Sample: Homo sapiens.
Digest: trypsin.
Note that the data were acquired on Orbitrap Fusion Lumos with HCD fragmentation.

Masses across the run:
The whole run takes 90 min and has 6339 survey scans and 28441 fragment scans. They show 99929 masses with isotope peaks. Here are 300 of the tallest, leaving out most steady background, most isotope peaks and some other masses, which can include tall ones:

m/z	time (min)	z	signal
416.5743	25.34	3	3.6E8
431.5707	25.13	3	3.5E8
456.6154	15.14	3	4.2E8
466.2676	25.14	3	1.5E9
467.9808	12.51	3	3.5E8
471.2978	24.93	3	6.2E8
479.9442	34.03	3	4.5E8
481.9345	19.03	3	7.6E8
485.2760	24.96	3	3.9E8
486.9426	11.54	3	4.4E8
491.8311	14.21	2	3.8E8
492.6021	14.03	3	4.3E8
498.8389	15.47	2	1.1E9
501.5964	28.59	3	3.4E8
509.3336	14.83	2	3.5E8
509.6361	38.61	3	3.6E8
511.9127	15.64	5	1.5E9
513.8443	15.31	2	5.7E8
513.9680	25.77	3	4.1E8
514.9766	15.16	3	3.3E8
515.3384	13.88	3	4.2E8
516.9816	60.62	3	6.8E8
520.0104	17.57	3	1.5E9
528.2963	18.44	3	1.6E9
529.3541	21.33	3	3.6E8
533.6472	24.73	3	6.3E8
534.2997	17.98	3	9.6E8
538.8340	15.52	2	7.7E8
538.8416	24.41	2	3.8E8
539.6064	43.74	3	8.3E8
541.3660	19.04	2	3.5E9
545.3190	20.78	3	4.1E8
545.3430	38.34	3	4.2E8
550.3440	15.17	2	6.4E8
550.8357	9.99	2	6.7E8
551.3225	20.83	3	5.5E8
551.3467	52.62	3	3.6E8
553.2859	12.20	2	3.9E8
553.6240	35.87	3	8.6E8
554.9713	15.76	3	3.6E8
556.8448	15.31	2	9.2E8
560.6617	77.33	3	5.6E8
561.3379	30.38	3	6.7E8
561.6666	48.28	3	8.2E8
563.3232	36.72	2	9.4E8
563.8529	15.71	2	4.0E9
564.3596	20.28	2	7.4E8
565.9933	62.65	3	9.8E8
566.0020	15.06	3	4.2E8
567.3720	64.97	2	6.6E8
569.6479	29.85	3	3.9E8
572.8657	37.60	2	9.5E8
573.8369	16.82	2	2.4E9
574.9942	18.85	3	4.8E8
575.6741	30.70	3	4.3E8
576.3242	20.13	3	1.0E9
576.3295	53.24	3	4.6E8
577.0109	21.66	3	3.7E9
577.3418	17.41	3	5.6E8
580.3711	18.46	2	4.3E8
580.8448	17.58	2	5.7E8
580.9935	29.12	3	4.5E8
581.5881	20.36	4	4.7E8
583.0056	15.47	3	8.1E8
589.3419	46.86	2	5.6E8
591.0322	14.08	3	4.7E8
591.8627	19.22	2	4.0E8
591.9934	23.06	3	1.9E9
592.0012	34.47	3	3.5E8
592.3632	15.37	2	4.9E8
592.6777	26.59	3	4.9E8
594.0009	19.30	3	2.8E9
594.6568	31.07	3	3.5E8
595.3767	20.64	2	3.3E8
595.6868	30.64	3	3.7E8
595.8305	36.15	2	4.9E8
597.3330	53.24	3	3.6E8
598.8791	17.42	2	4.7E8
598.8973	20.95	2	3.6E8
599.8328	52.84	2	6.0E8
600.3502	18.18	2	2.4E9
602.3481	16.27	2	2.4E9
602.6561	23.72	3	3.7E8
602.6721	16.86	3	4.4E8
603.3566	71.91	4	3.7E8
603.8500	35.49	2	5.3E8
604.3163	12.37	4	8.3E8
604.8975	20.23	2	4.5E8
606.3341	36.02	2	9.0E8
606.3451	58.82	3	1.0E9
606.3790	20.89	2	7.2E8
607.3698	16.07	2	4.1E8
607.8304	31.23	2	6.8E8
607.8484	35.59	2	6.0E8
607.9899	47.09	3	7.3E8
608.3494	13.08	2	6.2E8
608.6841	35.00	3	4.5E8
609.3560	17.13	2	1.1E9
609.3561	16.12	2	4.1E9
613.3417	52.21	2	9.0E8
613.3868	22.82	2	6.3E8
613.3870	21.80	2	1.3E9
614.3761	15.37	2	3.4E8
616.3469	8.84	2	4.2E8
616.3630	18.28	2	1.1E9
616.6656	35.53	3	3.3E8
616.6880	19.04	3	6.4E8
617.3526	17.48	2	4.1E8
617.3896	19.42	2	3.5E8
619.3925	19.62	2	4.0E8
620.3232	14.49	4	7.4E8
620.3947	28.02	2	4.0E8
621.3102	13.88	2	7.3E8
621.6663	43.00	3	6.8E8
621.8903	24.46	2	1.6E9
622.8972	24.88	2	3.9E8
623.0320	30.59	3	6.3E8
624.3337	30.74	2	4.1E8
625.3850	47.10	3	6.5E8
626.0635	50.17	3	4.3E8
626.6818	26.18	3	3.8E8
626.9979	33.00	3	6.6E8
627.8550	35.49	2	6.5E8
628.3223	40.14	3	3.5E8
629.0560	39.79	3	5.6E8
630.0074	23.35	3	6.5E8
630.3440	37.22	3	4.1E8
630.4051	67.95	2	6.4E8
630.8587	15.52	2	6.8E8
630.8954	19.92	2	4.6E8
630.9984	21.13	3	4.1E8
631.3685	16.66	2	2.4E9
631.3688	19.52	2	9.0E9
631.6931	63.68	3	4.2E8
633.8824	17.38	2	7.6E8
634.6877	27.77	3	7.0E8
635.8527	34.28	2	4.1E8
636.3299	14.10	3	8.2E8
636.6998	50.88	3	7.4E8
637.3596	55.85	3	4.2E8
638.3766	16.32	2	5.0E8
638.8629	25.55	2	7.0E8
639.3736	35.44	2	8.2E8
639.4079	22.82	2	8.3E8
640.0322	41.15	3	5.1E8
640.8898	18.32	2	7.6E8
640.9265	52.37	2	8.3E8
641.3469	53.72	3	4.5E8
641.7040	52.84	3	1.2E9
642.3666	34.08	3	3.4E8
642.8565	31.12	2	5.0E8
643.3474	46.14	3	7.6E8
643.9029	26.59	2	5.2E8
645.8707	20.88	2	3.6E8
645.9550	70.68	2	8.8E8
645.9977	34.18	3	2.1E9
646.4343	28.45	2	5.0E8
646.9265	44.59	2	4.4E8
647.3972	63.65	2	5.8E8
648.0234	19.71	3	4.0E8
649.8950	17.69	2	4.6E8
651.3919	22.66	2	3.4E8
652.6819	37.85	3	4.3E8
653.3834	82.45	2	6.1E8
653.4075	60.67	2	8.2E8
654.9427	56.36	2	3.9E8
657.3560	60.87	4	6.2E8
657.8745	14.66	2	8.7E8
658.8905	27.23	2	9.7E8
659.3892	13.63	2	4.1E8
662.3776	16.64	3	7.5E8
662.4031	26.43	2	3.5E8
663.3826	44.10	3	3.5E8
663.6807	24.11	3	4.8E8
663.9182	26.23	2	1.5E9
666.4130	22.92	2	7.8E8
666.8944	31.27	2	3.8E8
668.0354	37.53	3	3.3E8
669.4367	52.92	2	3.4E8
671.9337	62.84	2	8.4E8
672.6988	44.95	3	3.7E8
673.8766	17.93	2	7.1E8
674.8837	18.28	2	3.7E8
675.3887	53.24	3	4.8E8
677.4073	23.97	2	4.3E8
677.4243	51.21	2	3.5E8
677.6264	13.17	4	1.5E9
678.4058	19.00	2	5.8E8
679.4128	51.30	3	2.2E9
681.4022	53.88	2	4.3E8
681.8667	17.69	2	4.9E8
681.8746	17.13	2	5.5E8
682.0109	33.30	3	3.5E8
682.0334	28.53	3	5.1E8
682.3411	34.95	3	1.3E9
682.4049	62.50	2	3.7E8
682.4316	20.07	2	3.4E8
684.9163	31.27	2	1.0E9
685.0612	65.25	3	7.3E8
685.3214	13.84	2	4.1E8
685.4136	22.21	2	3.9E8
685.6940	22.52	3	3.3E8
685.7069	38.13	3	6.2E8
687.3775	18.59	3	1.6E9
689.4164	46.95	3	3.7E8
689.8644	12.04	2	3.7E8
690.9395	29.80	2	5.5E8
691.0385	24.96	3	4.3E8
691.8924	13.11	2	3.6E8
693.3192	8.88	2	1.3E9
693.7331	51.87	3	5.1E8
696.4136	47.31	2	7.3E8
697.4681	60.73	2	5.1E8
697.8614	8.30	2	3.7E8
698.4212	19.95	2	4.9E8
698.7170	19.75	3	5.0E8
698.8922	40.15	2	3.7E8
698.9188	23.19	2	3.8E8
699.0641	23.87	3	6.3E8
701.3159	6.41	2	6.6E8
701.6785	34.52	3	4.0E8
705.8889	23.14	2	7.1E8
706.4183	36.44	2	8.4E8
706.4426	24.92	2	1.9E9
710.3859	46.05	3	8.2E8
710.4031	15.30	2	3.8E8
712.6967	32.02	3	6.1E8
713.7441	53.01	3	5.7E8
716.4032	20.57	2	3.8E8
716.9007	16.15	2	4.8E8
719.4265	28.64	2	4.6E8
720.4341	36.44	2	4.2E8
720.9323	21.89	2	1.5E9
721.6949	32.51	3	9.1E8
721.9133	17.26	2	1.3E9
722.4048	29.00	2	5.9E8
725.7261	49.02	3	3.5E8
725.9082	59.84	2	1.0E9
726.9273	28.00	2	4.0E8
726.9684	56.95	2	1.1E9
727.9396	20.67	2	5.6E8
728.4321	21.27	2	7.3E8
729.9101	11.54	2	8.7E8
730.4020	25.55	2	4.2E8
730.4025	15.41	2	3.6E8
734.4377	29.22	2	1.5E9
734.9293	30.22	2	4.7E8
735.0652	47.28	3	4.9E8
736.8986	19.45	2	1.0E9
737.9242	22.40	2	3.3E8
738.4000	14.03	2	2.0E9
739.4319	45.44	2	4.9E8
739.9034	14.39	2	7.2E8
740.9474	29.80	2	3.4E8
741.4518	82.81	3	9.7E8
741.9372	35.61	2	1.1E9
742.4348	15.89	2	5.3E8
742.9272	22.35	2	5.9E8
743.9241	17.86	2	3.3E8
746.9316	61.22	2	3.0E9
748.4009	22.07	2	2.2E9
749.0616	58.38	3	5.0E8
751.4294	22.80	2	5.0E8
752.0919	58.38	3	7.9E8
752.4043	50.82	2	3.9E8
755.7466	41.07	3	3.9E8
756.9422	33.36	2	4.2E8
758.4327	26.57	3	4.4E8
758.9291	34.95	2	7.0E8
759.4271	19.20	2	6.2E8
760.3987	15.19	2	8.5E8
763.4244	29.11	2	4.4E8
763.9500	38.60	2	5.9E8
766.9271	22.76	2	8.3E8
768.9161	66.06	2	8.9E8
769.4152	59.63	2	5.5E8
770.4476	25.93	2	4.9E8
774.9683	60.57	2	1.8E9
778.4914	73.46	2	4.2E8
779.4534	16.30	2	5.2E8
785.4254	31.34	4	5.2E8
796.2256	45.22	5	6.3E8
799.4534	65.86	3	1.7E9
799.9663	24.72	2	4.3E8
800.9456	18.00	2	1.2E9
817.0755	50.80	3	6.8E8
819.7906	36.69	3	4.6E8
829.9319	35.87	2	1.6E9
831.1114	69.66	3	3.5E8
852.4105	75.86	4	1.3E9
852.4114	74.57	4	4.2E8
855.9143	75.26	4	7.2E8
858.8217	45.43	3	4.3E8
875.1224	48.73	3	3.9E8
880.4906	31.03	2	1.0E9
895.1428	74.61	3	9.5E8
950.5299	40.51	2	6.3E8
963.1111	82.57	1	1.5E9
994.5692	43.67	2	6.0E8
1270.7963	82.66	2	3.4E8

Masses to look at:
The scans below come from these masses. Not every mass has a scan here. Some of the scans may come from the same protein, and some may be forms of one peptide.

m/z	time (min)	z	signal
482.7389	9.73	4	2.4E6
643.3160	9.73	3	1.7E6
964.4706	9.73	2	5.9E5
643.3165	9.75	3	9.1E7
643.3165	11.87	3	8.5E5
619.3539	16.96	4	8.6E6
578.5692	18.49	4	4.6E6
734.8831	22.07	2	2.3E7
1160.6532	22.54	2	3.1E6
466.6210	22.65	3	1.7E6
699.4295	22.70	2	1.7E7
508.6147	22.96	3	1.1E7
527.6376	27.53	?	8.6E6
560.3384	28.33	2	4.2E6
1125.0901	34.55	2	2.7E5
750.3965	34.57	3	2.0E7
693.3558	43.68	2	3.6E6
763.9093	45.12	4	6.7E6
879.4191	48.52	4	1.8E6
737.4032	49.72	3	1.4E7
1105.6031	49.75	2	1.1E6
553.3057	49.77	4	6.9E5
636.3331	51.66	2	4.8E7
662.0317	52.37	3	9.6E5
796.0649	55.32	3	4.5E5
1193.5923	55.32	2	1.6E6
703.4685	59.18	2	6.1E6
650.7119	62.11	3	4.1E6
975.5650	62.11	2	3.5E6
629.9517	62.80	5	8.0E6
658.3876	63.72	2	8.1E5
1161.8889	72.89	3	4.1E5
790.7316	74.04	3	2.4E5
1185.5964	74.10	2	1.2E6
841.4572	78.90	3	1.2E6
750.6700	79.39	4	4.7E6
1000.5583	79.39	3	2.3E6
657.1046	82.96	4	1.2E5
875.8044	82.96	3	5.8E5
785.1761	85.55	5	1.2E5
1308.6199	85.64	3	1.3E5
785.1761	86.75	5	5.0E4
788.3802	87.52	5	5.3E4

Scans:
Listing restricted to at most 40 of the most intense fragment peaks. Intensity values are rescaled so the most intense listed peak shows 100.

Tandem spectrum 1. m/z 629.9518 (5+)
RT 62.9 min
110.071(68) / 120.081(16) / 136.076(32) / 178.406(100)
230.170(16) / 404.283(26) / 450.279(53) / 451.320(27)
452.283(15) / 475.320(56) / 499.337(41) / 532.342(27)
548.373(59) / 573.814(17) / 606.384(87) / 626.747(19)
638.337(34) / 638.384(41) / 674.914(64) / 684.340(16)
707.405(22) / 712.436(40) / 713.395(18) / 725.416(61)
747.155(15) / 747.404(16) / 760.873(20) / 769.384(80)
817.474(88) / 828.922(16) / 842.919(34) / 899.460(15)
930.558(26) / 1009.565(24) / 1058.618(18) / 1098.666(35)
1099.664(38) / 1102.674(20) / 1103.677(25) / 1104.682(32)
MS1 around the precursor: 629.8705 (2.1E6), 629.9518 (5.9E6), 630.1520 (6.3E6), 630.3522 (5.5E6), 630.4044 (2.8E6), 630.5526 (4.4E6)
Peptide call: [TMTpro]-VAYSLNGHEFDFIHDVNK[TMTpro]K[TMTpro] [confident]
Labelled peaks: 110.071 imm(H); 120.081 imm(F); 136.076 imm(Y); 404.283 b_1; 450.279 y_6+++; 451.320 y_1; 475.320 b_2; 499.337 y_3++; 573.814 b_8++; 606.384 y_5++; 638.337 b_9++; 638.384 b_3; 674.914 y_6++; 707.405 b_4-H2O; 725.416 b_4; 760.873 b_11-NH3++; 769.384 b_11++; 842.919 b_12++; 899.460 b_13++; 1009.565 b_7

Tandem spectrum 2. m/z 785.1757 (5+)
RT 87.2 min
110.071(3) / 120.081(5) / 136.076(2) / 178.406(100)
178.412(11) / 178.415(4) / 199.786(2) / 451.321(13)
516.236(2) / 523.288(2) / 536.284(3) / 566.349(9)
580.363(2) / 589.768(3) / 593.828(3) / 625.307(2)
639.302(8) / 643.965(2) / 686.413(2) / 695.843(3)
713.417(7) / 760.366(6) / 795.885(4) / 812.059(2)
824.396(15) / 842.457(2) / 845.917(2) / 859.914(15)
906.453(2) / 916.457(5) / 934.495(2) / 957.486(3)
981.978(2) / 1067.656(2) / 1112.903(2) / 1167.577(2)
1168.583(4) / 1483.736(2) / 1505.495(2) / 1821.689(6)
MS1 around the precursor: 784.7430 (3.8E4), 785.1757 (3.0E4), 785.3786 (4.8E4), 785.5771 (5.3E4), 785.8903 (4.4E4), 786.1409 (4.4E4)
Peptide call: [TMTpro]-DEESHEFVIEAGALMLADNGVC[Carbamidomethyl]C[Carbamidomethyl]IDEFDK[TMTpro] [confident]
Labelled peaks: 110.071 imm(H); 120.081 imm(F); 451.321 y_1; 516.236 b_6++; 566.349 y_2; 589.768 b_7++; 639.302 b_8++; 695.843 b_9++; 713.417 y_3; 760.366 b_10++; 795.885 b_11++; 824.396 b_12++; 842.457 y_4; 859.914 b_13++; 916.457 b_14++; 957.486 y_5; 981.978 b_15++

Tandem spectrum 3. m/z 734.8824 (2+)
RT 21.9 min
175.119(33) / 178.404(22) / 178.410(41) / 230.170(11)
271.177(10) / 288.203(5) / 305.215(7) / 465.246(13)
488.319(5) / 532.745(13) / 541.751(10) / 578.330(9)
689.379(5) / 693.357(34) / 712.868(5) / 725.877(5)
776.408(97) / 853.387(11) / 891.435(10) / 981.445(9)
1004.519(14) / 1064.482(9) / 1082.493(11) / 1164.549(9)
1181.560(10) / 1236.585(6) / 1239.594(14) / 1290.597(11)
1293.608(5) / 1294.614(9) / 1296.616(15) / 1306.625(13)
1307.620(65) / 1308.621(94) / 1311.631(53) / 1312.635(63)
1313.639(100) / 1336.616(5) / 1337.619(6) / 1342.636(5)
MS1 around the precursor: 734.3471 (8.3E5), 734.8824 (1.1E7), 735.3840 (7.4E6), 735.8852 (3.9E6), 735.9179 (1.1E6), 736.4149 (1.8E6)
Peptide call: [TMTpro]-C[Carbamidomethyl]LDC[Carbamidomethyl]QTVIR [confident]
Labelled peaks: 175.119 y_1; 271.177 y_2-NH3; 288.203 y_2; 305.215 whole tag; 465.246 b_1; 488.319 y_4; 578.330 b_2; 693.357 b_3; 725.877 p-H2O++; 776.408 y_6; 853.387 b_4; 891.435 y_7; 981.445 b_5; 1004.519 y_8; 1064.482 b_6-H2O; 1082.493 b_6; 1181.560 b_7

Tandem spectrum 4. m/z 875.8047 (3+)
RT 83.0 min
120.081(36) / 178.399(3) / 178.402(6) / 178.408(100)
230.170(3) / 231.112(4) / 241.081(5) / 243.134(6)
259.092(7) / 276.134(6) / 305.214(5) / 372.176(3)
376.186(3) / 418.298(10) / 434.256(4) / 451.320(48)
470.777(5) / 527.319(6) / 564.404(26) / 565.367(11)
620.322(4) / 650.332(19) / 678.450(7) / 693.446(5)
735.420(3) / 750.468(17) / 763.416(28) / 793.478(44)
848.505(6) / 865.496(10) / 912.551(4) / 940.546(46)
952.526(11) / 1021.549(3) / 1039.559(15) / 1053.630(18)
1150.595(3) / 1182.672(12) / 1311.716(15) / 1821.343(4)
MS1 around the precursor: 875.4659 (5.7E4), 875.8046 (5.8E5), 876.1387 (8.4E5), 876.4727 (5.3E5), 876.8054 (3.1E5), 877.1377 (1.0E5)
Peptide call: [TMTpro]-LFLDFLEEFQSSDGEIK[TMTpro] [confident]
Labelled peaks: 120.081 imm(F); 241.081 EE-H2O internal; 243.134 LE internal; 259.092 EE internal; 276.134 FQ internal; 305.214 whole tag; 372.176 LEE internal; 376.186 FLD internal; 418.298 b_1; 451.320 y_1; 564.404 y_2; 565.367 b_2; 678.450 b_3; 693.446 y_3; 750.468 y_4; 793.478 b_4; 865.496 y_5; 912.551 a_5; 940.546 b_5; 952.526 y_6; 1021.549 y_7-H2O; 1039.559 y_7; 1053.630 b_6; 1150.595 y_8-NH3; 1182.672 b_7; 1311.716 b_8

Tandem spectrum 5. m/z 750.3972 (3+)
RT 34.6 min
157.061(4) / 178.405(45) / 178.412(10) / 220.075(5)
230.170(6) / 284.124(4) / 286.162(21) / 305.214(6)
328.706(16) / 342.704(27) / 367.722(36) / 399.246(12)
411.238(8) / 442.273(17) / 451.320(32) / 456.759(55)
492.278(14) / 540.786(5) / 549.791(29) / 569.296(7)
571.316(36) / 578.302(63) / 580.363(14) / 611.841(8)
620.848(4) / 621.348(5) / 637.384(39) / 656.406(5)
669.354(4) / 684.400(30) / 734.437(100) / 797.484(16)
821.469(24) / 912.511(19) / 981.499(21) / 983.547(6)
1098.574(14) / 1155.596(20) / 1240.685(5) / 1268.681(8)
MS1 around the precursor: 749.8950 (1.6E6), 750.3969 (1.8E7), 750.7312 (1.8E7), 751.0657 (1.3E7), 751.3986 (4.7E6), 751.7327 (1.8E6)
Peptide call: [TMTpro]-HEILDADGIC[Carbamidomethyl]SPGEK[TMTpro] [confident]
Labelled peaks: 284.124 PGE internal; 286.162 b_2++; 305.214 whole tag; 342.704 b_3++; 367.722 y_4++; 399.246 b_4++; 411.238 y_5++; 442.273 b_1; 451.320 y_1; 456.759 b_5++; 492.278 b_6++; 540.786 b_7-H2O++; 549.791 b_7++; 569.296 b_8-H2O++; 571.316 b_2; 578.302 b_8++; 580.363 y_2; 637.384 y_3; 656.406 a_3; 684.400 b_3; 734.437 y_4; 797.484 b_4; 821.469 y_5; 912.511 b_5; 981.499 y_6; 983.547 b_6; 1098.574 b_7; 1155.596 b_8; 1240.685 a_9; 1268.681 b_9

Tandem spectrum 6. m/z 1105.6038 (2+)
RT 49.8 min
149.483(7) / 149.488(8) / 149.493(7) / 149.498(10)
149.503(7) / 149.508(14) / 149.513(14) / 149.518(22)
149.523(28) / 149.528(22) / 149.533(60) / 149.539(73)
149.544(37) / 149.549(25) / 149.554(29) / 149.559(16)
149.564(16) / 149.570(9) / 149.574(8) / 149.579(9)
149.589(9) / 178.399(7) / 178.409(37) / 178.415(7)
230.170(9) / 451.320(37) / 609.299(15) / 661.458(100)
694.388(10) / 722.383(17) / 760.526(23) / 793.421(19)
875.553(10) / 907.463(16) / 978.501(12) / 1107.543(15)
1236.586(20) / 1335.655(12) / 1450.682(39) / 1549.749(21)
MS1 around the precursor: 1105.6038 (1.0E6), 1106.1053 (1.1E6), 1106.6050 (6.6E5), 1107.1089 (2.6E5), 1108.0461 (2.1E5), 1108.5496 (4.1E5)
Peptide call: [TMTpro]-GSC[Carbamidomethyl]IANAEEVDVPIK[TMTpro] [confident]
Labelled peaks: 451.320 y_1; 609.299 b_3; 661.458 y_3; 694.388 a_4; 722.383 b_4; 760.526 y_4; 793.421 b_5; 875.553 y_5; 907.463 b_6; 978.501 b_7; 1107.543 b_8; 1236.586 b_9; 1335.655 b_10; 1450.682 b_11; 1549.749 b_12

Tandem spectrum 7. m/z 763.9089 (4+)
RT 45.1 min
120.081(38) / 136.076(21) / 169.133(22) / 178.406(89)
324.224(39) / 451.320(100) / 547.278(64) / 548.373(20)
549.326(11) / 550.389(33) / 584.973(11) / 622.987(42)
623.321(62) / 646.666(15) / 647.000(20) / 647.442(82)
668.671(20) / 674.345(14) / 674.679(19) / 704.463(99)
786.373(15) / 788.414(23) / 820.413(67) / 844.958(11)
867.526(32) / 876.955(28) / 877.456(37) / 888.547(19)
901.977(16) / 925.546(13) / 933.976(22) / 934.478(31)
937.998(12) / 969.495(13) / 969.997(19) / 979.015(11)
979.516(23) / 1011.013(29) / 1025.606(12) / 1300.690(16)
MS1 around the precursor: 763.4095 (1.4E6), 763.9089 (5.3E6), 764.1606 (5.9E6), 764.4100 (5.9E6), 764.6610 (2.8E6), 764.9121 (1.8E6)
Peptide call: [TMTpro]-QLTLQHHM[Oxidation]GSADLNATFYGPVK[TMTpro] [confident]
Labelled peaks: 120.081 imm(F); 136.076 imm(Y); 324.224 y_3++; 451.320 y_1; 547.278 b_12+++; 550.389 y_2; 584.973 b_13+++; 622.987 b_14+++; 623.321 b_14+++ isotope; 646.666 b_15+++; 647.000 b_15+++ isotope; 647.442 y_3; 704.463 y_4; 820.413 b_12++; 867.526 y_5; 876.955 b_13++; 877.456 b_13++ isotope; 888.547 b_5; 933.976 b_14++; 934.478 b_14++ isotope; 969.495 b_15++; 969.997 b_15++ isotope; 1011.013 b_16-H2O++; 1025.606 b_6

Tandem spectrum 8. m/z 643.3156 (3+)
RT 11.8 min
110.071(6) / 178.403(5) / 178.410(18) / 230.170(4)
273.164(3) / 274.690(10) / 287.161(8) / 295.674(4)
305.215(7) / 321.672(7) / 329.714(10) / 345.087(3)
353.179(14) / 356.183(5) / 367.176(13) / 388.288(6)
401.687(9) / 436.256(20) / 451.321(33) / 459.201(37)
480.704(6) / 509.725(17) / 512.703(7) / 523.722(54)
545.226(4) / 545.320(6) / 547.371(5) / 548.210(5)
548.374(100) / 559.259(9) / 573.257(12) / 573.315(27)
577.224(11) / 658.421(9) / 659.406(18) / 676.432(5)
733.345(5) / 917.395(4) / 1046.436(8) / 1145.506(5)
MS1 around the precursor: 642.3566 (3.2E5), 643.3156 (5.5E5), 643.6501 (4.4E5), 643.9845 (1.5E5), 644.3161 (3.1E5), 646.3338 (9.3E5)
Peptide call: [TMTpro]-M[Oxidation]HC[Carbamidomethyl]C[Carbamidomethyl]DEVQPK[TMTpro] [probable]
Labelled peaks: 110.071 imm(H); 274.690 y_2++; 305.215 whole tag; 451.321 y_1; 512.703 b_5++; 548.374 y_2; 577.224 b_6++; 658.421 y_3-H2O; 659.406 y_3-NH3; 676.432 y_3

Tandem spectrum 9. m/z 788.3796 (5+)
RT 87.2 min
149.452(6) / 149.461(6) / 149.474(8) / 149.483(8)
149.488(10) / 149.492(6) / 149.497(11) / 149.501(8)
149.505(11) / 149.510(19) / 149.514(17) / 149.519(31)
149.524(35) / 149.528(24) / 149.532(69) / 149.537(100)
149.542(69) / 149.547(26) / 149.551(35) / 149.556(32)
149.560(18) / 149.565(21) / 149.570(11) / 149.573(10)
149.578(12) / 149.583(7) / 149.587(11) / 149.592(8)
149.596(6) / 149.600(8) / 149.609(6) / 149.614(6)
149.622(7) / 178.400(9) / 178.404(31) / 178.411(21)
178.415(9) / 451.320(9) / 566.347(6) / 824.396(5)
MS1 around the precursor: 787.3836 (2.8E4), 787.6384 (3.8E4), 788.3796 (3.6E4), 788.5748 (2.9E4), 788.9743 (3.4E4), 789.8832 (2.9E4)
Compared with scan 2, this peptide measures about 16.02 Da heavier. The peaks in common include that scan's b_12++, y_1 and y_2.
Peptide call: [TMTpro]-DEESHEFVIEAGALM[Oxidation]LADNGVC[Carbamidomethyl]C[Carbamidomethyl]IDEFDK[TMTpro] [possible]
Labelled peaks: 451.320 y_1; 566.347 y_2; 824.396 b_12++

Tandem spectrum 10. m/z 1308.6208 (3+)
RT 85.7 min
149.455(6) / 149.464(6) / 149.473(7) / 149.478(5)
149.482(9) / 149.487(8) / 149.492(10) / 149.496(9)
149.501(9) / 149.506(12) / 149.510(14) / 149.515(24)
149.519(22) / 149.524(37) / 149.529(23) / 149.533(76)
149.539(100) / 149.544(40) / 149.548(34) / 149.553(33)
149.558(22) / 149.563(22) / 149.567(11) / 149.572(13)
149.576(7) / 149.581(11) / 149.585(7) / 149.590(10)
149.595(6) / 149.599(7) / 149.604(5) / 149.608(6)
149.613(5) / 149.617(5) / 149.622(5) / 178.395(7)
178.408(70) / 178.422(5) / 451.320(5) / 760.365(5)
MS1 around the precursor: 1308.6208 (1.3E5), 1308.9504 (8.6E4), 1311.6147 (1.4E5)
Peptide call: [TMTpro]-DEESHEFVIEAGALMLADN[Deamidated]GVC[Carbamidomethyl]C[Carbamidomethyl]IDEFDK[TMTpro] via the M+1 peak [unlikely]; [TMTpro]-DEESHEFVIEAGALMLADNGVC[Carbamidomethyl]C[Carbamidomethyl]IDEFDK[TMTpro] via the M+2 peak [unlikely]
Labelled peaks, assuming the first: 451.320 y_1; 760.365 b_10++

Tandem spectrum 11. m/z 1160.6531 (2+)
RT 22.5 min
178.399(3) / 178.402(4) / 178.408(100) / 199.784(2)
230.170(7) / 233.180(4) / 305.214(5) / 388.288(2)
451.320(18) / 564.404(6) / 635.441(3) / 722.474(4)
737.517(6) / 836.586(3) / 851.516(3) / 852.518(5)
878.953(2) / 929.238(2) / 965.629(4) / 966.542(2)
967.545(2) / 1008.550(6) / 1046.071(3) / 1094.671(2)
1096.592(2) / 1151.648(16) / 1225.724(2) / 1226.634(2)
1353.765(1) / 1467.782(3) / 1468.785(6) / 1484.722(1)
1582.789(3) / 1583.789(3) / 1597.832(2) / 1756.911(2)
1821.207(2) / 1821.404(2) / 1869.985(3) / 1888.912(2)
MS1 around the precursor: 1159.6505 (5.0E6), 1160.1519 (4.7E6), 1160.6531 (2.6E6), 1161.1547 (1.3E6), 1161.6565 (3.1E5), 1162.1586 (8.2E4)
Peptide call: [TMTpro]-K[TMTpro]VEEEEDESALK[TMTpro] via the M+2 peak [confident]
Labelled peaks: 305.214 whole tag; 451.320 y_1; 564.404 y_2; 635.441 y_3; 722.474 y_4; 737.517 b_1; 836.586 b_2; 851.516 y_5; 852.518 y_5 isotope; 965.629 b_3; 966.542 y_6; 967.545 y_6 isotope; 1094.671 b_4; 1467.782 b_7; 1468.785 b_7 isotope

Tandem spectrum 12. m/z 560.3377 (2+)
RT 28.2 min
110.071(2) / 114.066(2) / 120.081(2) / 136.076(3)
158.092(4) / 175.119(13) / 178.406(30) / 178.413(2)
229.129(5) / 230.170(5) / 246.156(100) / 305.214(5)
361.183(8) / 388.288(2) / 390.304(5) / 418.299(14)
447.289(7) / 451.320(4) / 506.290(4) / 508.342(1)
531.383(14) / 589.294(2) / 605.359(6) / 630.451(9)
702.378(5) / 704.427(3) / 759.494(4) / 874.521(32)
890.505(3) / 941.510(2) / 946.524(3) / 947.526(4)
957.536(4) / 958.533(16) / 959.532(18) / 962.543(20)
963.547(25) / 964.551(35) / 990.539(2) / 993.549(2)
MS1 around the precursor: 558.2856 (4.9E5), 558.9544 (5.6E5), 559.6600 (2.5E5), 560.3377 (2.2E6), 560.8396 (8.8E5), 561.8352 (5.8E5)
Peptide call: [TMTpro]-IIVEDAR [likely]; [TMTpro]-IIVEADR [unlikely]
Labelled peaks, assuming the first: 158.092 y_1-NH3; 175.119 y_1; 229.129 y_2-NH3; 246.156 y_2; 305.214 whole tag; 361.183 y_3; 390.304 a_1; 418.299 b_1; 531.383 b_2; 589.294 y_5; 630.451 b_3; 702.378 y_6; 759.494 b_4; 874.521 b_5

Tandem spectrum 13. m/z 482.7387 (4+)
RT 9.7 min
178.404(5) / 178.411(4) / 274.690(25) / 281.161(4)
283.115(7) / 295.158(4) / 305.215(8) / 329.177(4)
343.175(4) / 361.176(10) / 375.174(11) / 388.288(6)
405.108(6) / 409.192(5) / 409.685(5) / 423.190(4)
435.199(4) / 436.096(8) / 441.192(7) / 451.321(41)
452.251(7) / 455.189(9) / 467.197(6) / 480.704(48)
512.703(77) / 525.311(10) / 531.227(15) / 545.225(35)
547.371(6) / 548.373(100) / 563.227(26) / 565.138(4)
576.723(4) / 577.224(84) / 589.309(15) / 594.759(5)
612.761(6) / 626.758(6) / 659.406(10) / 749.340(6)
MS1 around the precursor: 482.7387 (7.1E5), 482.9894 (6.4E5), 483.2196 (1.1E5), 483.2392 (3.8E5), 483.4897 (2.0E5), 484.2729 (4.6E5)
Same neutral mass as scan 8, at another charge, but 2 min earlier. The peaks in common include scan 8's b_5++, b_6++, y_1, y_2 and y_2++.
Peptide call: [TMTpro]-M[Oxidation]HC[Carbamidomethyl]C[Carbamidomethyl]DEVQPK[TMTpro] [confident]
Labelled peaks: 274.690 y_2++; 295.158 b_2++; 305.215 whole tag; 375.174 b_3++; 405.108 C[Carbamidomethyl]DE internal; 436.096 C[Carbamidomethyl]C[Carbamidomethyl]D internal; 451.321 y_1; 452.251 b_1; 455.189 b_4++; 512.703 b_5++; 525.311 b_2-CH4SO; 548.373 y_2; 565.138 C[Carbamidomethyl]C[Carbamidomethyl]DE internal; 577.224 b_6++; 589.309 b_2; 626.758 b_7++; 659.406 y_3-NH3; 749.340 b_3

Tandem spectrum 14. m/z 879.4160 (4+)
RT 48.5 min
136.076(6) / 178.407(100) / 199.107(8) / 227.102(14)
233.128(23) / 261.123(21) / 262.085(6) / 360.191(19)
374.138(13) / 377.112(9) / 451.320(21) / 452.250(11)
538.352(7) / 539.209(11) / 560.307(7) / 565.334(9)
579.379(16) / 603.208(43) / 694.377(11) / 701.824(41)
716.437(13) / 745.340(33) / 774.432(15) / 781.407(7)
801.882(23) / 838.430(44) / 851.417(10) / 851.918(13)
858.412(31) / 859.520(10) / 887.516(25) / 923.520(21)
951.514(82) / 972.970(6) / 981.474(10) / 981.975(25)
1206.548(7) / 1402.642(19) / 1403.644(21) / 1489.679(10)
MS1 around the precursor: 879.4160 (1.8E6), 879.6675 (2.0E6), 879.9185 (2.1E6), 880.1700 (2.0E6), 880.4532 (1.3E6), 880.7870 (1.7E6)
Peptide call: [TMTpro]-M[Oxidation]LESGLPEM[Oxidation]NDPYVLSPEDDDDHQK[TMTpro] [confident]
Labelled peaks: 136.076 imm(Y); 199.107 PE-CO internal; 227.102 PE internal; 233.128 PY-CO internal; 261.123 PY internal; 262.085 M[Oxidation]N internal; 360.191 PYV internal; 374.138 PEM[Oxidation] internal; 377.112 M[Oxidation]ND internal; 451.320 y_1; 452.250 b_1; 560.307 PYVLS internal; 565.334 b_2; 579.379 y_2; 603.208 PEM[Oxidation]ND internal; 694.377 b_3; 701.824 y_9++; 716.437 y_3; 745.340 y_10++; 774.432 b_5-CH4SO; 781.407 b_4; 801.882 y_11++; 838.430 b_5; 851.417 y_12++; 851.918 y_12++ isotope; 887.516 b_6-CH4SO; 923.520 a_6; 951.514 b_6; 981.474 y_14++; 1402.642 y_9; 1403.644 y_9 isotope; 1489.679 y_10

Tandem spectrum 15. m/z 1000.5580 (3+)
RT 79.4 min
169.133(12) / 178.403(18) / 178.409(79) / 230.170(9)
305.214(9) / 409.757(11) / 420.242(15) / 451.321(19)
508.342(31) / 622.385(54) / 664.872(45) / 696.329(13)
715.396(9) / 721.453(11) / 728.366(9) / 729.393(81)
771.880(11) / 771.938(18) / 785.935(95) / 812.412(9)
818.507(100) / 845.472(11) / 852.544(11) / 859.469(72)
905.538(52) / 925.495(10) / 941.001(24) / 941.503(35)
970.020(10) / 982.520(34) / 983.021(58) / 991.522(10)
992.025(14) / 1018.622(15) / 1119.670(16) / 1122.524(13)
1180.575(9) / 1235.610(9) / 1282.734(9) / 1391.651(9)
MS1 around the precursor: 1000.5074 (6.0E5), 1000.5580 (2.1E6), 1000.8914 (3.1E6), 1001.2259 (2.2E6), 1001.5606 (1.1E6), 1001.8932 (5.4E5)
Peptide call: [TMTpro]-DK[TMTpro]PTYDEIFYTLSPVNGK[TMTpro] [confident]
Labelled peaks: 305.214 whole tag; 409.757 y_5++; 420.242 b_1; 451.321 y_1; 508.342 y_2; 622.385 y_3; 664.872 b_6++; 721.453 y_4; 729.393 b_7++; 785.935 b_8++; 818.507 y_5; 852.544 b_2; 859.469 b_9++; 905.538 y_6; 941.001 b_10++; 941.503 b_10++ isotope; 982.520 b_11-H2O++; 983.021 b_11-NH3++; 991.522 b_11++; 992.025 b_11++ isotope; 1018.622 y_7; 1119.670 y_8; 1282.734 y_9

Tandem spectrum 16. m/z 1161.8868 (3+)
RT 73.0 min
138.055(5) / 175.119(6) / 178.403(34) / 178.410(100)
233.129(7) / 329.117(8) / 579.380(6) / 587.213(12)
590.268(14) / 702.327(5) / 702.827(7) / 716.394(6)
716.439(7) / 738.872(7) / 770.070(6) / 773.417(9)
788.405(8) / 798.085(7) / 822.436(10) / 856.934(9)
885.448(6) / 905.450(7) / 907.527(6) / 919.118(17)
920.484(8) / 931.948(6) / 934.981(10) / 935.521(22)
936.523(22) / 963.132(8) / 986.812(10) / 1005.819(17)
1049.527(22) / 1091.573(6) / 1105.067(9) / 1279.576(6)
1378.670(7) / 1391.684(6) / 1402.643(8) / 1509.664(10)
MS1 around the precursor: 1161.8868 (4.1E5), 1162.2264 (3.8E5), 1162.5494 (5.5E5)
Compared with scan 14, this peptide measures about 31.00 Da lighter. Recurring here: scan 14's y_2, y_3 and y_9.
Peptide call: [TMTpro]-MLESGLPEMN[Deamidated]DPYVLSPEDDDDHQK[TMTpro] [possible]
Labelled peaks: 579.380 y_2; 716.439 y_3; 822.436 b_5; 907.527 a_6; 935.521 b_6; 936.523 b_6 isotope; 1402.643 y_9

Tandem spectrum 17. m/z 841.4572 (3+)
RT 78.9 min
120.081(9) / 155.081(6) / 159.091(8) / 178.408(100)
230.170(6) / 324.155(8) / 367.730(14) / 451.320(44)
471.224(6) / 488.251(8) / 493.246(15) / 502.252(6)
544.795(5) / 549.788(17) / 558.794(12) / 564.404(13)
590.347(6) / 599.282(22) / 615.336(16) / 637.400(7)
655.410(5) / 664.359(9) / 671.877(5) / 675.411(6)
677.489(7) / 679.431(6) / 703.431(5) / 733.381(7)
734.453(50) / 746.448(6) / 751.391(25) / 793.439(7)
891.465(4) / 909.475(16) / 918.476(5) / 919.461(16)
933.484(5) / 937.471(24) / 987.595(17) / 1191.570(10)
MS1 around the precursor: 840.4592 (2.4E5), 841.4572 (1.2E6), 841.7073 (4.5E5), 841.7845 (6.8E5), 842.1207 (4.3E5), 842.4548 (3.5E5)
Peptide call: [TMTpro]-SSNASWPPEFQPGVPWK[TMTpro] [probable]
Labelled peaks: 120.081 imm(F); 155.081 PG internal; 159.091 imm(W); 324.155 PPE internal; 367.730 y_3++; 451.320 y_1; 471.224 PPEF internal; 599.282 PPEFQ internal; 637.400 y_2; 664.359 b_4; 733.381 b_5-H2O; 734.453 y_3; 751.391 b_5; 793.439 y_11++; 909.475 a_6; 919.461 b_6-H2O; 937.471 b_6; 987.595 y_6

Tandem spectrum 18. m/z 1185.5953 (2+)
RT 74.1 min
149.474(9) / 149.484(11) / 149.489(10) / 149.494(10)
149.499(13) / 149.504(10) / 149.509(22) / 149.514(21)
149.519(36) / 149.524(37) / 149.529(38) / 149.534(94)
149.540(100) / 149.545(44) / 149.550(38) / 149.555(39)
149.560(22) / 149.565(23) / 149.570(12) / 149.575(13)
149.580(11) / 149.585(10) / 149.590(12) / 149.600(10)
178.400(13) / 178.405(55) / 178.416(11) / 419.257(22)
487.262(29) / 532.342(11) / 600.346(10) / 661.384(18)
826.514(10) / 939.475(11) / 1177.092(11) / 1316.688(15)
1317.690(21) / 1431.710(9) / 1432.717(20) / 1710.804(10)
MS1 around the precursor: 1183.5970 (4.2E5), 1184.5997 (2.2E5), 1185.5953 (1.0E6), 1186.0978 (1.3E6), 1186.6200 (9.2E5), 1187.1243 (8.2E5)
Peptide call: [TMTpro]-NLEYDDETMELILPSGAR [probable]
Labelled peaks: 419.257 b_1; 487.262 y_5; 532.342 b_2; 600.346 y_6; 661.384 b_3; 826.514 y_8; 939.475 b_5; 1177.092 p-NH3++; 1316.688 y_12; 1317.690 y_12 isotope; 1431.710 y_13

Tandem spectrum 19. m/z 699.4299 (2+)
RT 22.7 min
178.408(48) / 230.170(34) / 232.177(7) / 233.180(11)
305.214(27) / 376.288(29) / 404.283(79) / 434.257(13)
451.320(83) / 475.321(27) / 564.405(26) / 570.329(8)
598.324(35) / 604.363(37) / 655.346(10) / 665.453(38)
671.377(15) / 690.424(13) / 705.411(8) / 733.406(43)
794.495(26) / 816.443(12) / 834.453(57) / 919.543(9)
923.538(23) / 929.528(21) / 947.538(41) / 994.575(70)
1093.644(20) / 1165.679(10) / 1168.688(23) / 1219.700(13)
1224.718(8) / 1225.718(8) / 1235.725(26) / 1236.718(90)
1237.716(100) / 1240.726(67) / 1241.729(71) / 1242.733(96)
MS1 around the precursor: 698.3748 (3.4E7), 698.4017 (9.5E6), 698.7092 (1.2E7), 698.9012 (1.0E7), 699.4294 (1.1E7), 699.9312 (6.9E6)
Peptide call: [TMTpro]-VAEETIK[TMTpro] [confident]
Labelled peaks: 305.214 whole tag; 376.288 a_1; 404.283 b_1; 451.320 y_1; 475.321 b_2; 564.405 y_2; 604.363 b_3; 665.453 y_3; 690.424 p-H2O++; 705.411 a_4; 733.406 b_4; 794.495 y_4; 816.443 b_5-H2O; 834.453 b_5; 919.543 a_6; 923.538 y_5; 929.528 b_6-H2O; 947.538 b_6; 994.575 y_6

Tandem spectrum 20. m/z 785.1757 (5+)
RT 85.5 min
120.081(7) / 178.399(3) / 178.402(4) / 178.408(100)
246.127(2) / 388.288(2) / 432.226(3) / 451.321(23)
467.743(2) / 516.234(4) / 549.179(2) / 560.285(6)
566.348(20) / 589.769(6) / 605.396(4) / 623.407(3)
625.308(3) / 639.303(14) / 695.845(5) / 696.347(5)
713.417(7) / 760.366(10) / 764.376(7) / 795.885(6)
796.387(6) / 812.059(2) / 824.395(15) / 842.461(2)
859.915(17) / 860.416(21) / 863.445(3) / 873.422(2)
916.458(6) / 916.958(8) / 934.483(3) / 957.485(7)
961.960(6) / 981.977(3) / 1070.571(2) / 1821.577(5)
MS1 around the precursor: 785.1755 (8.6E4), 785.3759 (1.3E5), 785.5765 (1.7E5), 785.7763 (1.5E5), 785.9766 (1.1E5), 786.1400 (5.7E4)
The same precursor as scan 2, but 2 min earlier. Recurring here: scan 2's b_13++, b_14++, b_15++, y_1, y_2, y_3, y_4 and y_5.
Peptide call: [TMTpro]-DEESHEFVIEAGALMLADNGVC[Carbamidomethyl]C[Carbamidomethyl]IDEFDK[TMTpro] [confident]
Labelled peaks: 120.081 imm(F); 451.321 y_1; 516.234 b_6++; 549.179 C[Carbamidomethyl]C[Carbamidomethyl]ID internal; 566.348 y_2; 589.769 b_7++; 639.303 b_8++; 695.845 b_9++; 696.347 b_9++ isotope; 713.417 y_3; 760.366 b_10++; 795.885 b_11++; 796.387 b_11++ isotope; 824.395 b_12++; 842.461 y_4; 859.915 b_13++; 860.416 b_13++ isotope; 916.458 b_14++; 916.958 b_14++ isotope; 957.485 y_5; 981.977 b_15++; 1070.571 y_6

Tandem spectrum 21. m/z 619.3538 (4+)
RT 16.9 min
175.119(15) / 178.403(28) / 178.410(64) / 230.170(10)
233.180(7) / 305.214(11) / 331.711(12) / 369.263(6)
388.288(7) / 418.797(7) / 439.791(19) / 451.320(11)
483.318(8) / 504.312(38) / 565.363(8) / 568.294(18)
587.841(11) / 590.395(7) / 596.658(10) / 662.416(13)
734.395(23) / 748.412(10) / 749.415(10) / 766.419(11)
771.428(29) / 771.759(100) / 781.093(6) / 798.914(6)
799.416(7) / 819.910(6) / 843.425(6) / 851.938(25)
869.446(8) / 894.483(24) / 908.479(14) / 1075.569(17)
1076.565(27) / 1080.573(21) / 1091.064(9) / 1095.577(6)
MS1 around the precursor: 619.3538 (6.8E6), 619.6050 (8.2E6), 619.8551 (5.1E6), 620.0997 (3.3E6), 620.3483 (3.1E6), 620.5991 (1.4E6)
Peptide call: [TMTpro]-K[TMTpro]VEEEEDESALK[TMTpro]R [confident]
Labelled peaks: 175.119 y_1; 305.214 whole tag; 369.263 b_1++; 418.797 b_2++; 439.791 y_5++; 483.318 b_3++; 504.312 y_6++; 590.395 y_2-NH3; 734.395 b_7++; 798.914 b_8++; 799.416 b_8++ isotope; 819.910 y_11++; 869.446 y_12++

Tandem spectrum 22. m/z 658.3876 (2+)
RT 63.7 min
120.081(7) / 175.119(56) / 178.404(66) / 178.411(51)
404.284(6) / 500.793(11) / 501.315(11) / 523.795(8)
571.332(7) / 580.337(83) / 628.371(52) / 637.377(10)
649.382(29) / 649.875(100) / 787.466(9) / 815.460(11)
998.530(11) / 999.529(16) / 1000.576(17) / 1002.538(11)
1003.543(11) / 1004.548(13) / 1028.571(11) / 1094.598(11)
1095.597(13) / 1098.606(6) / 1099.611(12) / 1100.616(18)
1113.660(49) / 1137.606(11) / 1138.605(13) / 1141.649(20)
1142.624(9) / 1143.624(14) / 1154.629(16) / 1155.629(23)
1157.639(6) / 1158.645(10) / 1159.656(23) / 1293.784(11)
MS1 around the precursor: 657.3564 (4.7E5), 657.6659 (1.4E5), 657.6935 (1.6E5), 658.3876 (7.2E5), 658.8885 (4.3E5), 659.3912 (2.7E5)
Peptide call: [TMTpro]-VFLENVIR, carrying a sodium ion in place of a proton (+21.982 Da) at an undetermined site [probable]
Labelled peaks: 120.081 imm(F); 175.119 y_1; 404.284 b_1; 501.315 y_4; 649.382 p-H2O++; 649.875 p-NH3++; 787.466 a_4; 815.460 b_4; 1000.576 a_6; 1028.571 b_6; 1113.660 a_7; 1141.649 b_7

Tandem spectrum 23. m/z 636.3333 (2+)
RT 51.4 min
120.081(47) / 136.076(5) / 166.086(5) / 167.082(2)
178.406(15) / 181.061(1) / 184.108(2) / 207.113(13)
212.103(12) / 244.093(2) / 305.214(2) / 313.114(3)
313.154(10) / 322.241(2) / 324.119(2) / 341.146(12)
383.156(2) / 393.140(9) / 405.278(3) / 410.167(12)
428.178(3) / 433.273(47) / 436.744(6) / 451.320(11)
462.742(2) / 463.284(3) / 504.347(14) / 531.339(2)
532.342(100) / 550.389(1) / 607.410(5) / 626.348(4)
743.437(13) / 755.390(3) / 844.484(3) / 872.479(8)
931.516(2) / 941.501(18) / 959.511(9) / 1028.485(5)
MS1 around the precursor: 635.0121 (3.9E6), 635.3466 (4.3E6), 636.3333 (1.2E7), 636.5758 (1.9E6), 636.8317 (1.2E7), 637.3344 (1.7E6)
Peptide call: [TMTpro]-QVPNESFF [confident]
Labelled peaks: 120.081 imm(F); 166.086 y_1; 184.108 PN-CO internal; 212.103 PN internal; 244.093 NE internal; 305.214 whole tag; 313.154 y_2; 341.146 PNE internal; 405.278 a_1; 428.178 PNES internal; 433.273 b_1; 504.347 a_2; 532.342 b_2; 743.437 b_4; 844.484 a_5; 872.479 b_5; 931.516 a_6; 941.501 b_6-H2O; 959.511 b_6

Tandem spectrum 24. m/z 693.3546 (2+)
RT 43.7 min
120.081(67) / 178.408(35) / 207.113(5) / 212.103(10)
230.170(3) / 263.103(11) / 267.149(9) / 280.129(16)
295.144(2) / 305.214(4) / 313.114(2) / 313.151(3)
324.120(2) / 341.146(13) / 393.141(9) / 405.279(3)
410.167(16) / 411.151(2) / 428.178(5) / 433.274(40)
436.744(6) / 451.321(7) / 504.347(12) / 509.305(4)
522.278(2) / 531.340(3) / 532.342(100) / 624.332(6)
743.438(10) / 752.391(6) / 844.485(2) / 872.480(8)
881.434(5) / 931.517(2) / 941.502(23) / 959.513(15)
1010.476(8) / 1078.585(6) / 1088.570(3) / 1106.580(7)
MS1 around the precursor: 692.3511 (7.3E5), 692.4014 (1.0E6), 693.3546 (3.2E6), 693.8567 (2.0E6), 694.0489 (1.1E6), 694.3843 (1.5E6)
Compared with scan 23, the neutral mass is about 114.04 Da heavier. Shared peaks include that scan's b_1, b_2, b_4, b_5 and b_6. Shifted by that mass: scan 23's y_1 to 280.129 (y_2 here).
Peptide call: [TMTpro]-QVPNESFFN [confident]
Labelled peaks: 120.081 imm(F); 212.103 PN internal; 263.103 y_2-NH3; 267.149 FF-CO internal; 280.129 y_2; 295.144 FF internal; 305.214 whole tag; 341.146 PNE internal; 405.279 a_1; 410.167 y_3-NH3; 428.178 PNES internal; 433.274 b_1; 504.347 a_2; 532.342 b_2; 743.438 b_4; 844.485 a_5; 872.480 b_5; 931.517 a_6; 941.502 b_6-H2O; 959.513 b_6; 1078.585 a_7; 1088.570 b_7-H2O; 1106.580 b_7

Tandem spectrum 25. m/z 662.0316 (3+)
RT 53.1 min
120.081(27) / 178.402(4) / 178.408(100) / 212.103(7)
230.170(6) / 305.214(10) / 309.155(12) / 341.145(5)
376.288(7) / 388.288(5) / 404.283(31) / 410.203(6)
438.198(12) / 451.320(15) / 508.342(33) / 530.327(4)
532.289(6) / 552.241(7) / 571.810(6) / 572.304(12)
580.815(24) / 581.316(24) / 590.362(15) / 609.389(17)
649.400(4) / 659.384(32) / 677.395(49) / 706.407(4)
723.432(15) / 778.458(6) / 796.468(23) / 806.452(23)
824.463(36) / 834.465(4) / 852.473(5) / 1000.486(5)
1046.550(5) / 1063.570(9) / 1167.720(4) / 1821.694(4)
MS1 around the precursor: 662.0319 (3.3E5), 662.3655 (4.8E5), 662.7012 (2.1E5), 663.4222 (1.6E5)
Peptide call: [TMTpro]-VWSFPPNENTGK[TMTpro] [confident]
Labelled peaks: 120.081 imm(F); 212.103 PN internal; 305.214 whole tag; 309.155 PPN internal; 341.145 PNE internal; 376.288 a_1; 404.283 b_1; 438.198 PPNE internal; 451.320 y_1; 508.342 y_2; 532.289 y_7++; 552.241 PPNEN internal; 571.810 y_8-H2O++; 572.304 y_8-NH3++; 580.815 y_8++; 581.316 y_8++ isotope; 590.362 b_2; 609.389 y_3; 649.400 a_3; 659.384 b_3-H2O; 677.395 b_3; 706.407 y_4-NH3; 723.432 y_4; 796.468 a_4; 806.452 b_4-H2O; 824.463 b_4; 834.465 y_5-H2O; 852.473 y_5; 1046.550 y_7-NH3; 1063.570 y_7

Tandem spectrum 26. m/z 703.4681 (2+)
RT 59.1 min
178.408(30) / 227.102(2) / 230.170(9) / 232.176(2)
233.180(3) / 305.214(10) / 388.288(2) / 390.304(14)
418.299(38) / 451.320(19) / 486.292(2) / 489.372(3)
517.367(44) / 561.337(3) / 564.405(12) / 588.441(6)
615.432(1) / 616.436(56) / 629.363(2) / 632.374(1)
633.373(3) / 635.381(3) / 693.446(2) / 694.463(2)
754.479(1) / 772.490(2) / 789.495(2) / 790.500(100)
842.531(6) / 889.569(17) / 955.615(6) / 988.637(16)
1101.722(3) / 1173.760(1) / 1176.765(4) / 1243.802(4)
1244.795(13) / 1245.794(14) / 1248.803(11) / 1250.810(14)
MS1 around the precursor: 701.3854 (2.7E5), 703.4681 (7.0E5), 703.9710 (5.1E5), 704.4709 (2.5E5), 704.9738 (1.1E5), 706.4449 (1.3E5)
Peptide call: [TMTpro]-IVVPEIK[TMTpro] [confident]
Labelled peaks: 227.102 PE internal; 305.214 whole tag; 390.304 a_1; 418.299 b_1; 451.320 y_1; 489.372 a_2; 517.367 b_2; 564.405 y_2; 588.441 a_3; 616.436 b_3; 693.446 y_3; 694.463 p-H2O++; 772.490 y_4-H2O; 790.500 y_4; 842.531 b_5; 889.569 y_5; 955.615 b_6; 988.637 y_6

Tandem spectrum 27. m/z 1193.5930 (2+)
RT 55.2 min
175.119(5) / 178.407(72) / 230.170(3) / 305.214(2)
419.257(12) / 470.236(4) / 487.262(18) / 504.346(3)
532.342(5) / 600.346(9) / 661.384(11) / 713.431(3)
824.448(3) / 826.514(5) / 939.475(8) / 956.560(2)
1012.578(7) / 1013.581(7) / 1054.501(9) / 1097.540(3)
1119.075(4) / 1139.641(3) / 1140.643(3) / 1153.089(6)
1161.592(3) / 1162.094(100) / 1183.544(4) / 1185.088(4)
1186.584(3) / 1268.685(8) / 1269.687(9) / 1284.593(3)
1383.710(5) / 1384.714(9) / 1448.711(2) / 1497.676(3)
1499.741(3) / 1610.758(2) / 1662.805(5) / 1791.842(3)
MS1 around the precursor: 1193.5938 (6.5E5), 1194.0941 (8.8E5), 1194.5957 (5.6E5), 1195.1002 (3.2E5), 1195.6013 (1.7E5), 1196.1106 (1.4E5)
Relative to scan 18, the neutral mass is about 16.00 Da heavier. The peaks in common include that scan's b_1, b_2, b_3, b_5, y_5, y_6 and y_8.
Peptide call: [TMTpro]-NLEYDDETM[Oxidation]ELILPSGAR [confident]
Labelled peaks: 175.119 y_1; 305.214 whole tag; 419.257 b_1; 470.236 y_5-NH3; 487.262 y_5; 504.346 a_2; 532.342 b_2; 600.346 y_6; 661.384 b_3; 713.431 y_7; 824.448 b_4; 826.514 y_8; 939.475 b_5; 1054.501 b_6; 1139.641 y_11-CH4SO; 1140.643 y_11-CH4SO isotope; 1161.592 p-CH4SO++; 1183.544 b_7; 1185.088 p-NH3++; 1268.685 y_12-CH4SO; 1269.687 y_12-CH4SO isotope; 1284.593 b_8; 1383.710 y_13-CH4SO

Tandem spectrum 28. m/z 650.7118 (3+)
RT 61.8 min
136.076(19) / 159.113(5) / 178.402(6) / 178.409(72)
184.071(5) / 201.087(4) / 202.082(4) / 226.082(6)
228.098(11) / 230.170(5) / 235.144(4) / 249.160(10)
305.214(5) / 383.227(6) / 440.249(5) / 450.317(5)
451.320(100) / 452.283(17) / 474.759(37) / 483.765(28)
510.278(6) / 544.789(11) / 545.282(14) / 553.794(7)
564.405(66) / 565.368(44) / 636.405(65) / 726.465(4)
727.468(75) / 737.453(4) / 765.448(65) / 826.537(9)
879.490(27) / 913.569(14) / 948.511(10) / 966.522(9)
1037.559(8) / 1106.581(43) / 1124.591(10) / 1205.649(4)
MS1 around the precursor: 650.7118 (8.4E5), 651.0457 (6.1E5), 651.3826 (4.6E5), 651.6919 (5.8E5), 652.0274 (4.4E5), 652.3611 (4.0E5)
Peptide call: [TMTpro]-FLAENSASVYIK[TMTpro] [confident]
Labelled peaks: 136.076 imm(Y); 184.071 NS-H2O internal; 201.087 AE internal; 202.082 NS internal; 305.214 whole tag; 451.320 y_1; 452.283 b_1; 564.405 y_2; 565.368 b_2; 636.405 b_3; 727.468 y_3; 737.453 a_4; 765.448 b_4; 826.537 y_4; 879.490 b_5; 913.569 y_5; 948.511 b_6-H2O; 966.522 b_6; 1037.559 b_7; 1106.581 b_8-H2O; 1124.591 b_8; 1205.649 b_9-H2O

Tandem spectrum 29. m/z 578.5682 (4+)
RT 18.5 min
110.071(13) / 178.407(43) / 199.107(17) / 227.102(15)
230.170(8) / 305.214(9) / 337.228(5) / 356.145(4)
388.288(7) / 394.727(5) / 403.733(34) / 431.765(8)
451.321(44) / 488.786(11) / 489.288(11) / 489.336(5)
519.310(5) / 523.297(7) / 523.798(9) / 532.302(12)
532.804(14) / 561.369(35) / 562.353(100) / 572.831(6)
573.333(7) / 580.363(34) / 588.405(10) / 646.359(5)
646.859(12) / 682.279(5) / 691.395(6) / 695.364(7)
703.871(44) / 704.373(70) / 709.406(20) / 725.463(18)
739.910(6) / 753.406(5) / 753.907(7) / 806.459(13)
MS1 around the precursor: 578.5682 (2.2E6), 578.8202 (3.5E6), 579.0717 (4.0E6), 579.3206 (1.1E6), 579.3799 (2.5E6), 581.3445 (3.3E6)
Peptide call: [TMTpro]-IAVHHNSVEDVPEEK[TMTpro] [confident]
Labelled peaks: 110.071 imm(H); 199.107 PE-CO internal; 227.102 PE internal; 305.214 whole tag; 356.145 PEE internal; 394.727 y_4-H2O++; 403.733 y_4++; 431.765 b_5++; 451.321 y_1; 488.786 b_6++; 489.288 b_6++ isotope; 489.336 b_2; 523.297 b_7-H2O++; 523.798 b_7-H2O++ isotope; 532.302 b_7++; 532.804 b_7++ isotope; 562.353 y_2-H2O; 572.831 b_8-H2O++; 573.333 b_8-H2O++ isotope; 580.363 y_2; 588.405 b_3; 646.359 b_9++; 691.395 y_3-H2O; 695.364 b_10-NH3++; 703.871 b_10++; 704.373 b_10++ isotope; 709.406 y_3; 725.463 b_4; 753.406 b_11++; 753.907 b_11++ isotope; 806.459 y_4

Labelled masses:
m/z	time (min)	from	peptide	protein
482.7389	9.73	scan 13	[TMTpro]-M[Oxidation]HC[Carbamidomethyl]C[Carbamidomethyl]DEVQPK[TMTpro]	MCM6
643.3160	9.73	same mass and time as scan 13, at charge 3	[TMTpro]-M[Oxidation]HC[Carbamidomethyl]C[Carbamidomethyl]DEVQPK[TMTpro]	MCM6
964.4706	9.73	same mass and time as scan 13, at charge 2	[TMTpro]-M[Oxidation]HC[Carbamidomethyl]C[Carbamidomethyl]DEVQPK[TMTpro]	MCM6
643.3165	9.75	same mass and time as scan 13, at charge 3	[TMTpro]-M[Oxidation]HC[Carbamidomethyl]C[Carbamidomethyl]DEVQPK[TMTpro]	MCM6
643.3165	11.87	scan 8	[TMTpro]-M[Oxidation]HC[Carbamidomethyl]C[Carbamidomethyl]DEVQPK[TMTpro]	MCM6
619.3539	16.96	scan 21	[TMTpro]-K[TMTpro]VEEEEDESALK[TMTpro]R	MCM6
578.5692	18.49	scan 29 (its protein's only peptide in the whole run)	[TMTpro]-IAVHHNSVEDVPEEK[TMTpro]	ZHX1 (rests on one peptide)
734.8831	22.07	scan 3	[TMTpro]-C[Carbamidomethyl]LDC[Carbamidomethyl]QTVIR	MCM6
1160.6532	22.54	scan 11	[TMTpro]-K[TMTpro]VEEEEDESALK[TMTpro] via the M+2 peak	MCM6
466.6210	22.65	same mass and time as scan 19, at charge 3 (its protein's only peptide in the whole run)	[TMTpro]-VAEETIK[TMTpro]	MPHOSPH8 (rests on one peptide)
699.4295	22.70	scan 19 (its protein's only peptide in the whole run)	[TMTpro]-VAEETIK[TMTpro]	MPHOSPH8 (rests on one peptide)
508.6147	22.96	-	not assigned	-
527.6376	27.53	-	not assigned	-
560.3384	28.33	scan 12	[TMTpro]-IIVEDAR (uncertain)	-
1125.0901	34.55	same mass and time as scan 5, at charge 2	[TMTpro]-HEILDADGIC[Carbamidomethyl]SPGEK[TMTpro]	POLR3B
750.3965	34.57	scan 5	[TMTpro]-HEILDADGIC[Carbamidomethyl]SPGEK[TMTpro]	POLR3B
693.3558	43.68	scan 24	[TMTpro]-QVPNESFFN	NAP1L4
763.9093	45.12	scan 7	[TMTpro]-QLTLQHHM[Oxidation]GSADLNATFYGPVK[TMTpro]	CUL3
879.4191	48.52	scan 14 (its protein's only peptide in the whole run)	[TMTpro]-M[Oxidation]LESGLPEM[Oxidation]NDPYVLSPEDDDDHQK[TMTpro]	ZNF384 (rests on one peptide)
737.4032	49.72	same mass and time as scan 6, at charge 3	[TMTpro]-GSC[Carbamidomethyl]IANAEEVDVPIK[TMTpro]	EPHB2
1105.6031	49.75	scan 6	[TMTpro]-GSC[Carbamidomethyl]IANAEEVDVPIK[TMTpro]	EPHB2
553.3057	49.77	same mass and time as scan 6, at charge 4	[TMTpro]-GSC[Carbamidomethyl]IANAEEVDVPIK[TMTpro]	EPHB2
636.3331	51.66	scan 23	[TMTpro]-QVPNESFF	NAP1L4
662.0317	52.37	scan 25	[TMTpro]-VWSFPPNENTGK[TMTpro]	ANAPC4
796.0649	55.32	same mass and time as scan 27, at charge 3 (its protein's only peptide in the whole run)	[TMTpro]-NLEYDDETM[Oxidation]ELILPSGAR	ZNF622 (rests on one peptide)
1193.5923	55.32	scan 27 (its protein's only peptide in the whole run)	[TMTpro]-NLEYDDETM[Oxidation]ELILPSGAR	ZNF622 (rests on one peptide)
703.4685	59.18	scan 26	[TMTpro]-IVVPEIK[TMTpro]	CAMKK2
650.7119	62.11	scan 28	[TMTpro]-FLAENSASVYIK[TMTpro]	CUL3
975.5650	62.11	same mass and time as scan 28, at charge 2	[TMTpro]-FLAENSASVYIK[TMTpro]	CUL3
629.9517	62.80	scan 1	[TMTpro]-VAYSLNGHEFDFIHDVNK[TMTpro]K[TMTpro]	MFGE8
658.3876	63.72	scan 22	[TMTpro]-VFLENVIR with a sodium ion in place of a proton (+21.982 Da) (unlocalised)	H4C1
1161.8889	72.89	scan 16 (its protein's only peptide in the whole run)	[TMTpro]-MLESGLPEMN[Deamidated]DPYVLSPEDDDDHQK[TMTpro] (uncertain)	ZNF384, if the peptide is right (rests on one peptide)
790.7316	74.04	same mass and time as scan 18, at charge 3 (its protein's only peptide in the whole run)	[TMTpro]-NLEYDDETMELILPSGAR	ZNF622 (rests on one peptide)
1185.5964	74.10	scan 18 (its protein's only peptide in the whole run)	[TMTpro]-NLEYDDETMELILPSGAR	ZNF622 (rests on one peptide)
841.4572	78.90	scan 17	[TMTpro]-SSNASWPPEFQPGVPWK[TMTpro]	TNRC6B
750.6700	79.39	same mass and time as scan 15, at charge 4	[TMTpro]-DK[TMTpro]PTYDEIFYTLSPVNGK[TMTpro]	EHD1
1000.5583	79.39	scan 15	[TMTpro]-DK[TMTpro]PTYDEIFYTLSPVNGK[TMTpro]	EHD1
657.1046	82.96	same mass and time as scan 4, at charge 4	[TMTpro]-LFLDFLEEFQSSDGEIK[TMTpro]	MCM6
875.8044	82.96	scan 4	[TMTpro]-LFLDFLEEFQSSDGEIK[TMTpro]	MCM6
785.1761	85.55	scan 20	[TMTpro]-DEESHEFVIEAGALMLADNGVC[Carbamidomethyl]C[Carbamidomethyl]IDEFDK[TMTpro]	MCM6
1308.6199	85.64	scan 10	[TMTpro]-DEESHEFVIEAGALMLADN[Deamidated]GVC[Carbamidomethyl]C[Carbamidomethyl]IDEFDK[TMTpro] via the M+1 peak (only a guess)	MCM6, if the peptide is right
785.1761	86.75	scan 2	[TMTpro]-DEESHEFVIEAGALMLADNGVC[Carbamidomethyl]C[Carbamidomethyl]IDEFDK[TMTpro]	MCM6
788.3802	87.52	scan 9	[TMTpro]-DEESHEFVIEAGALM[Oxidation]LADNGVC[Carbamidomethyl]C[Carbamidomethyl]IDEFDK[TMTpro] (uncertain)	MCM6, if the peptide is right

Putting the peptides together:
- Scans 2, 3, 4, 8, 11, 13, 20 and 21: 6 peptides of DNA replication licensing factor MCM6 (MCM6, Q14566). These scans cover residues 29-45, 158-166, 436-464, 634-643 and 733-745 of its 821 residues. Scans 9 and 10 may belong here too.
- Scans 7 and 28: 2 peptides of Cullin-3 (CUL3, Q13618). These scans cover residues 224-235 and 547-568 of its 768 residues.
- Scans 23 and 24: 2 peptides of Nucleosome assembly protein 1-like 4 (NAP1L4, Q99733). These scans cover residues 283-291 of its 375 residues.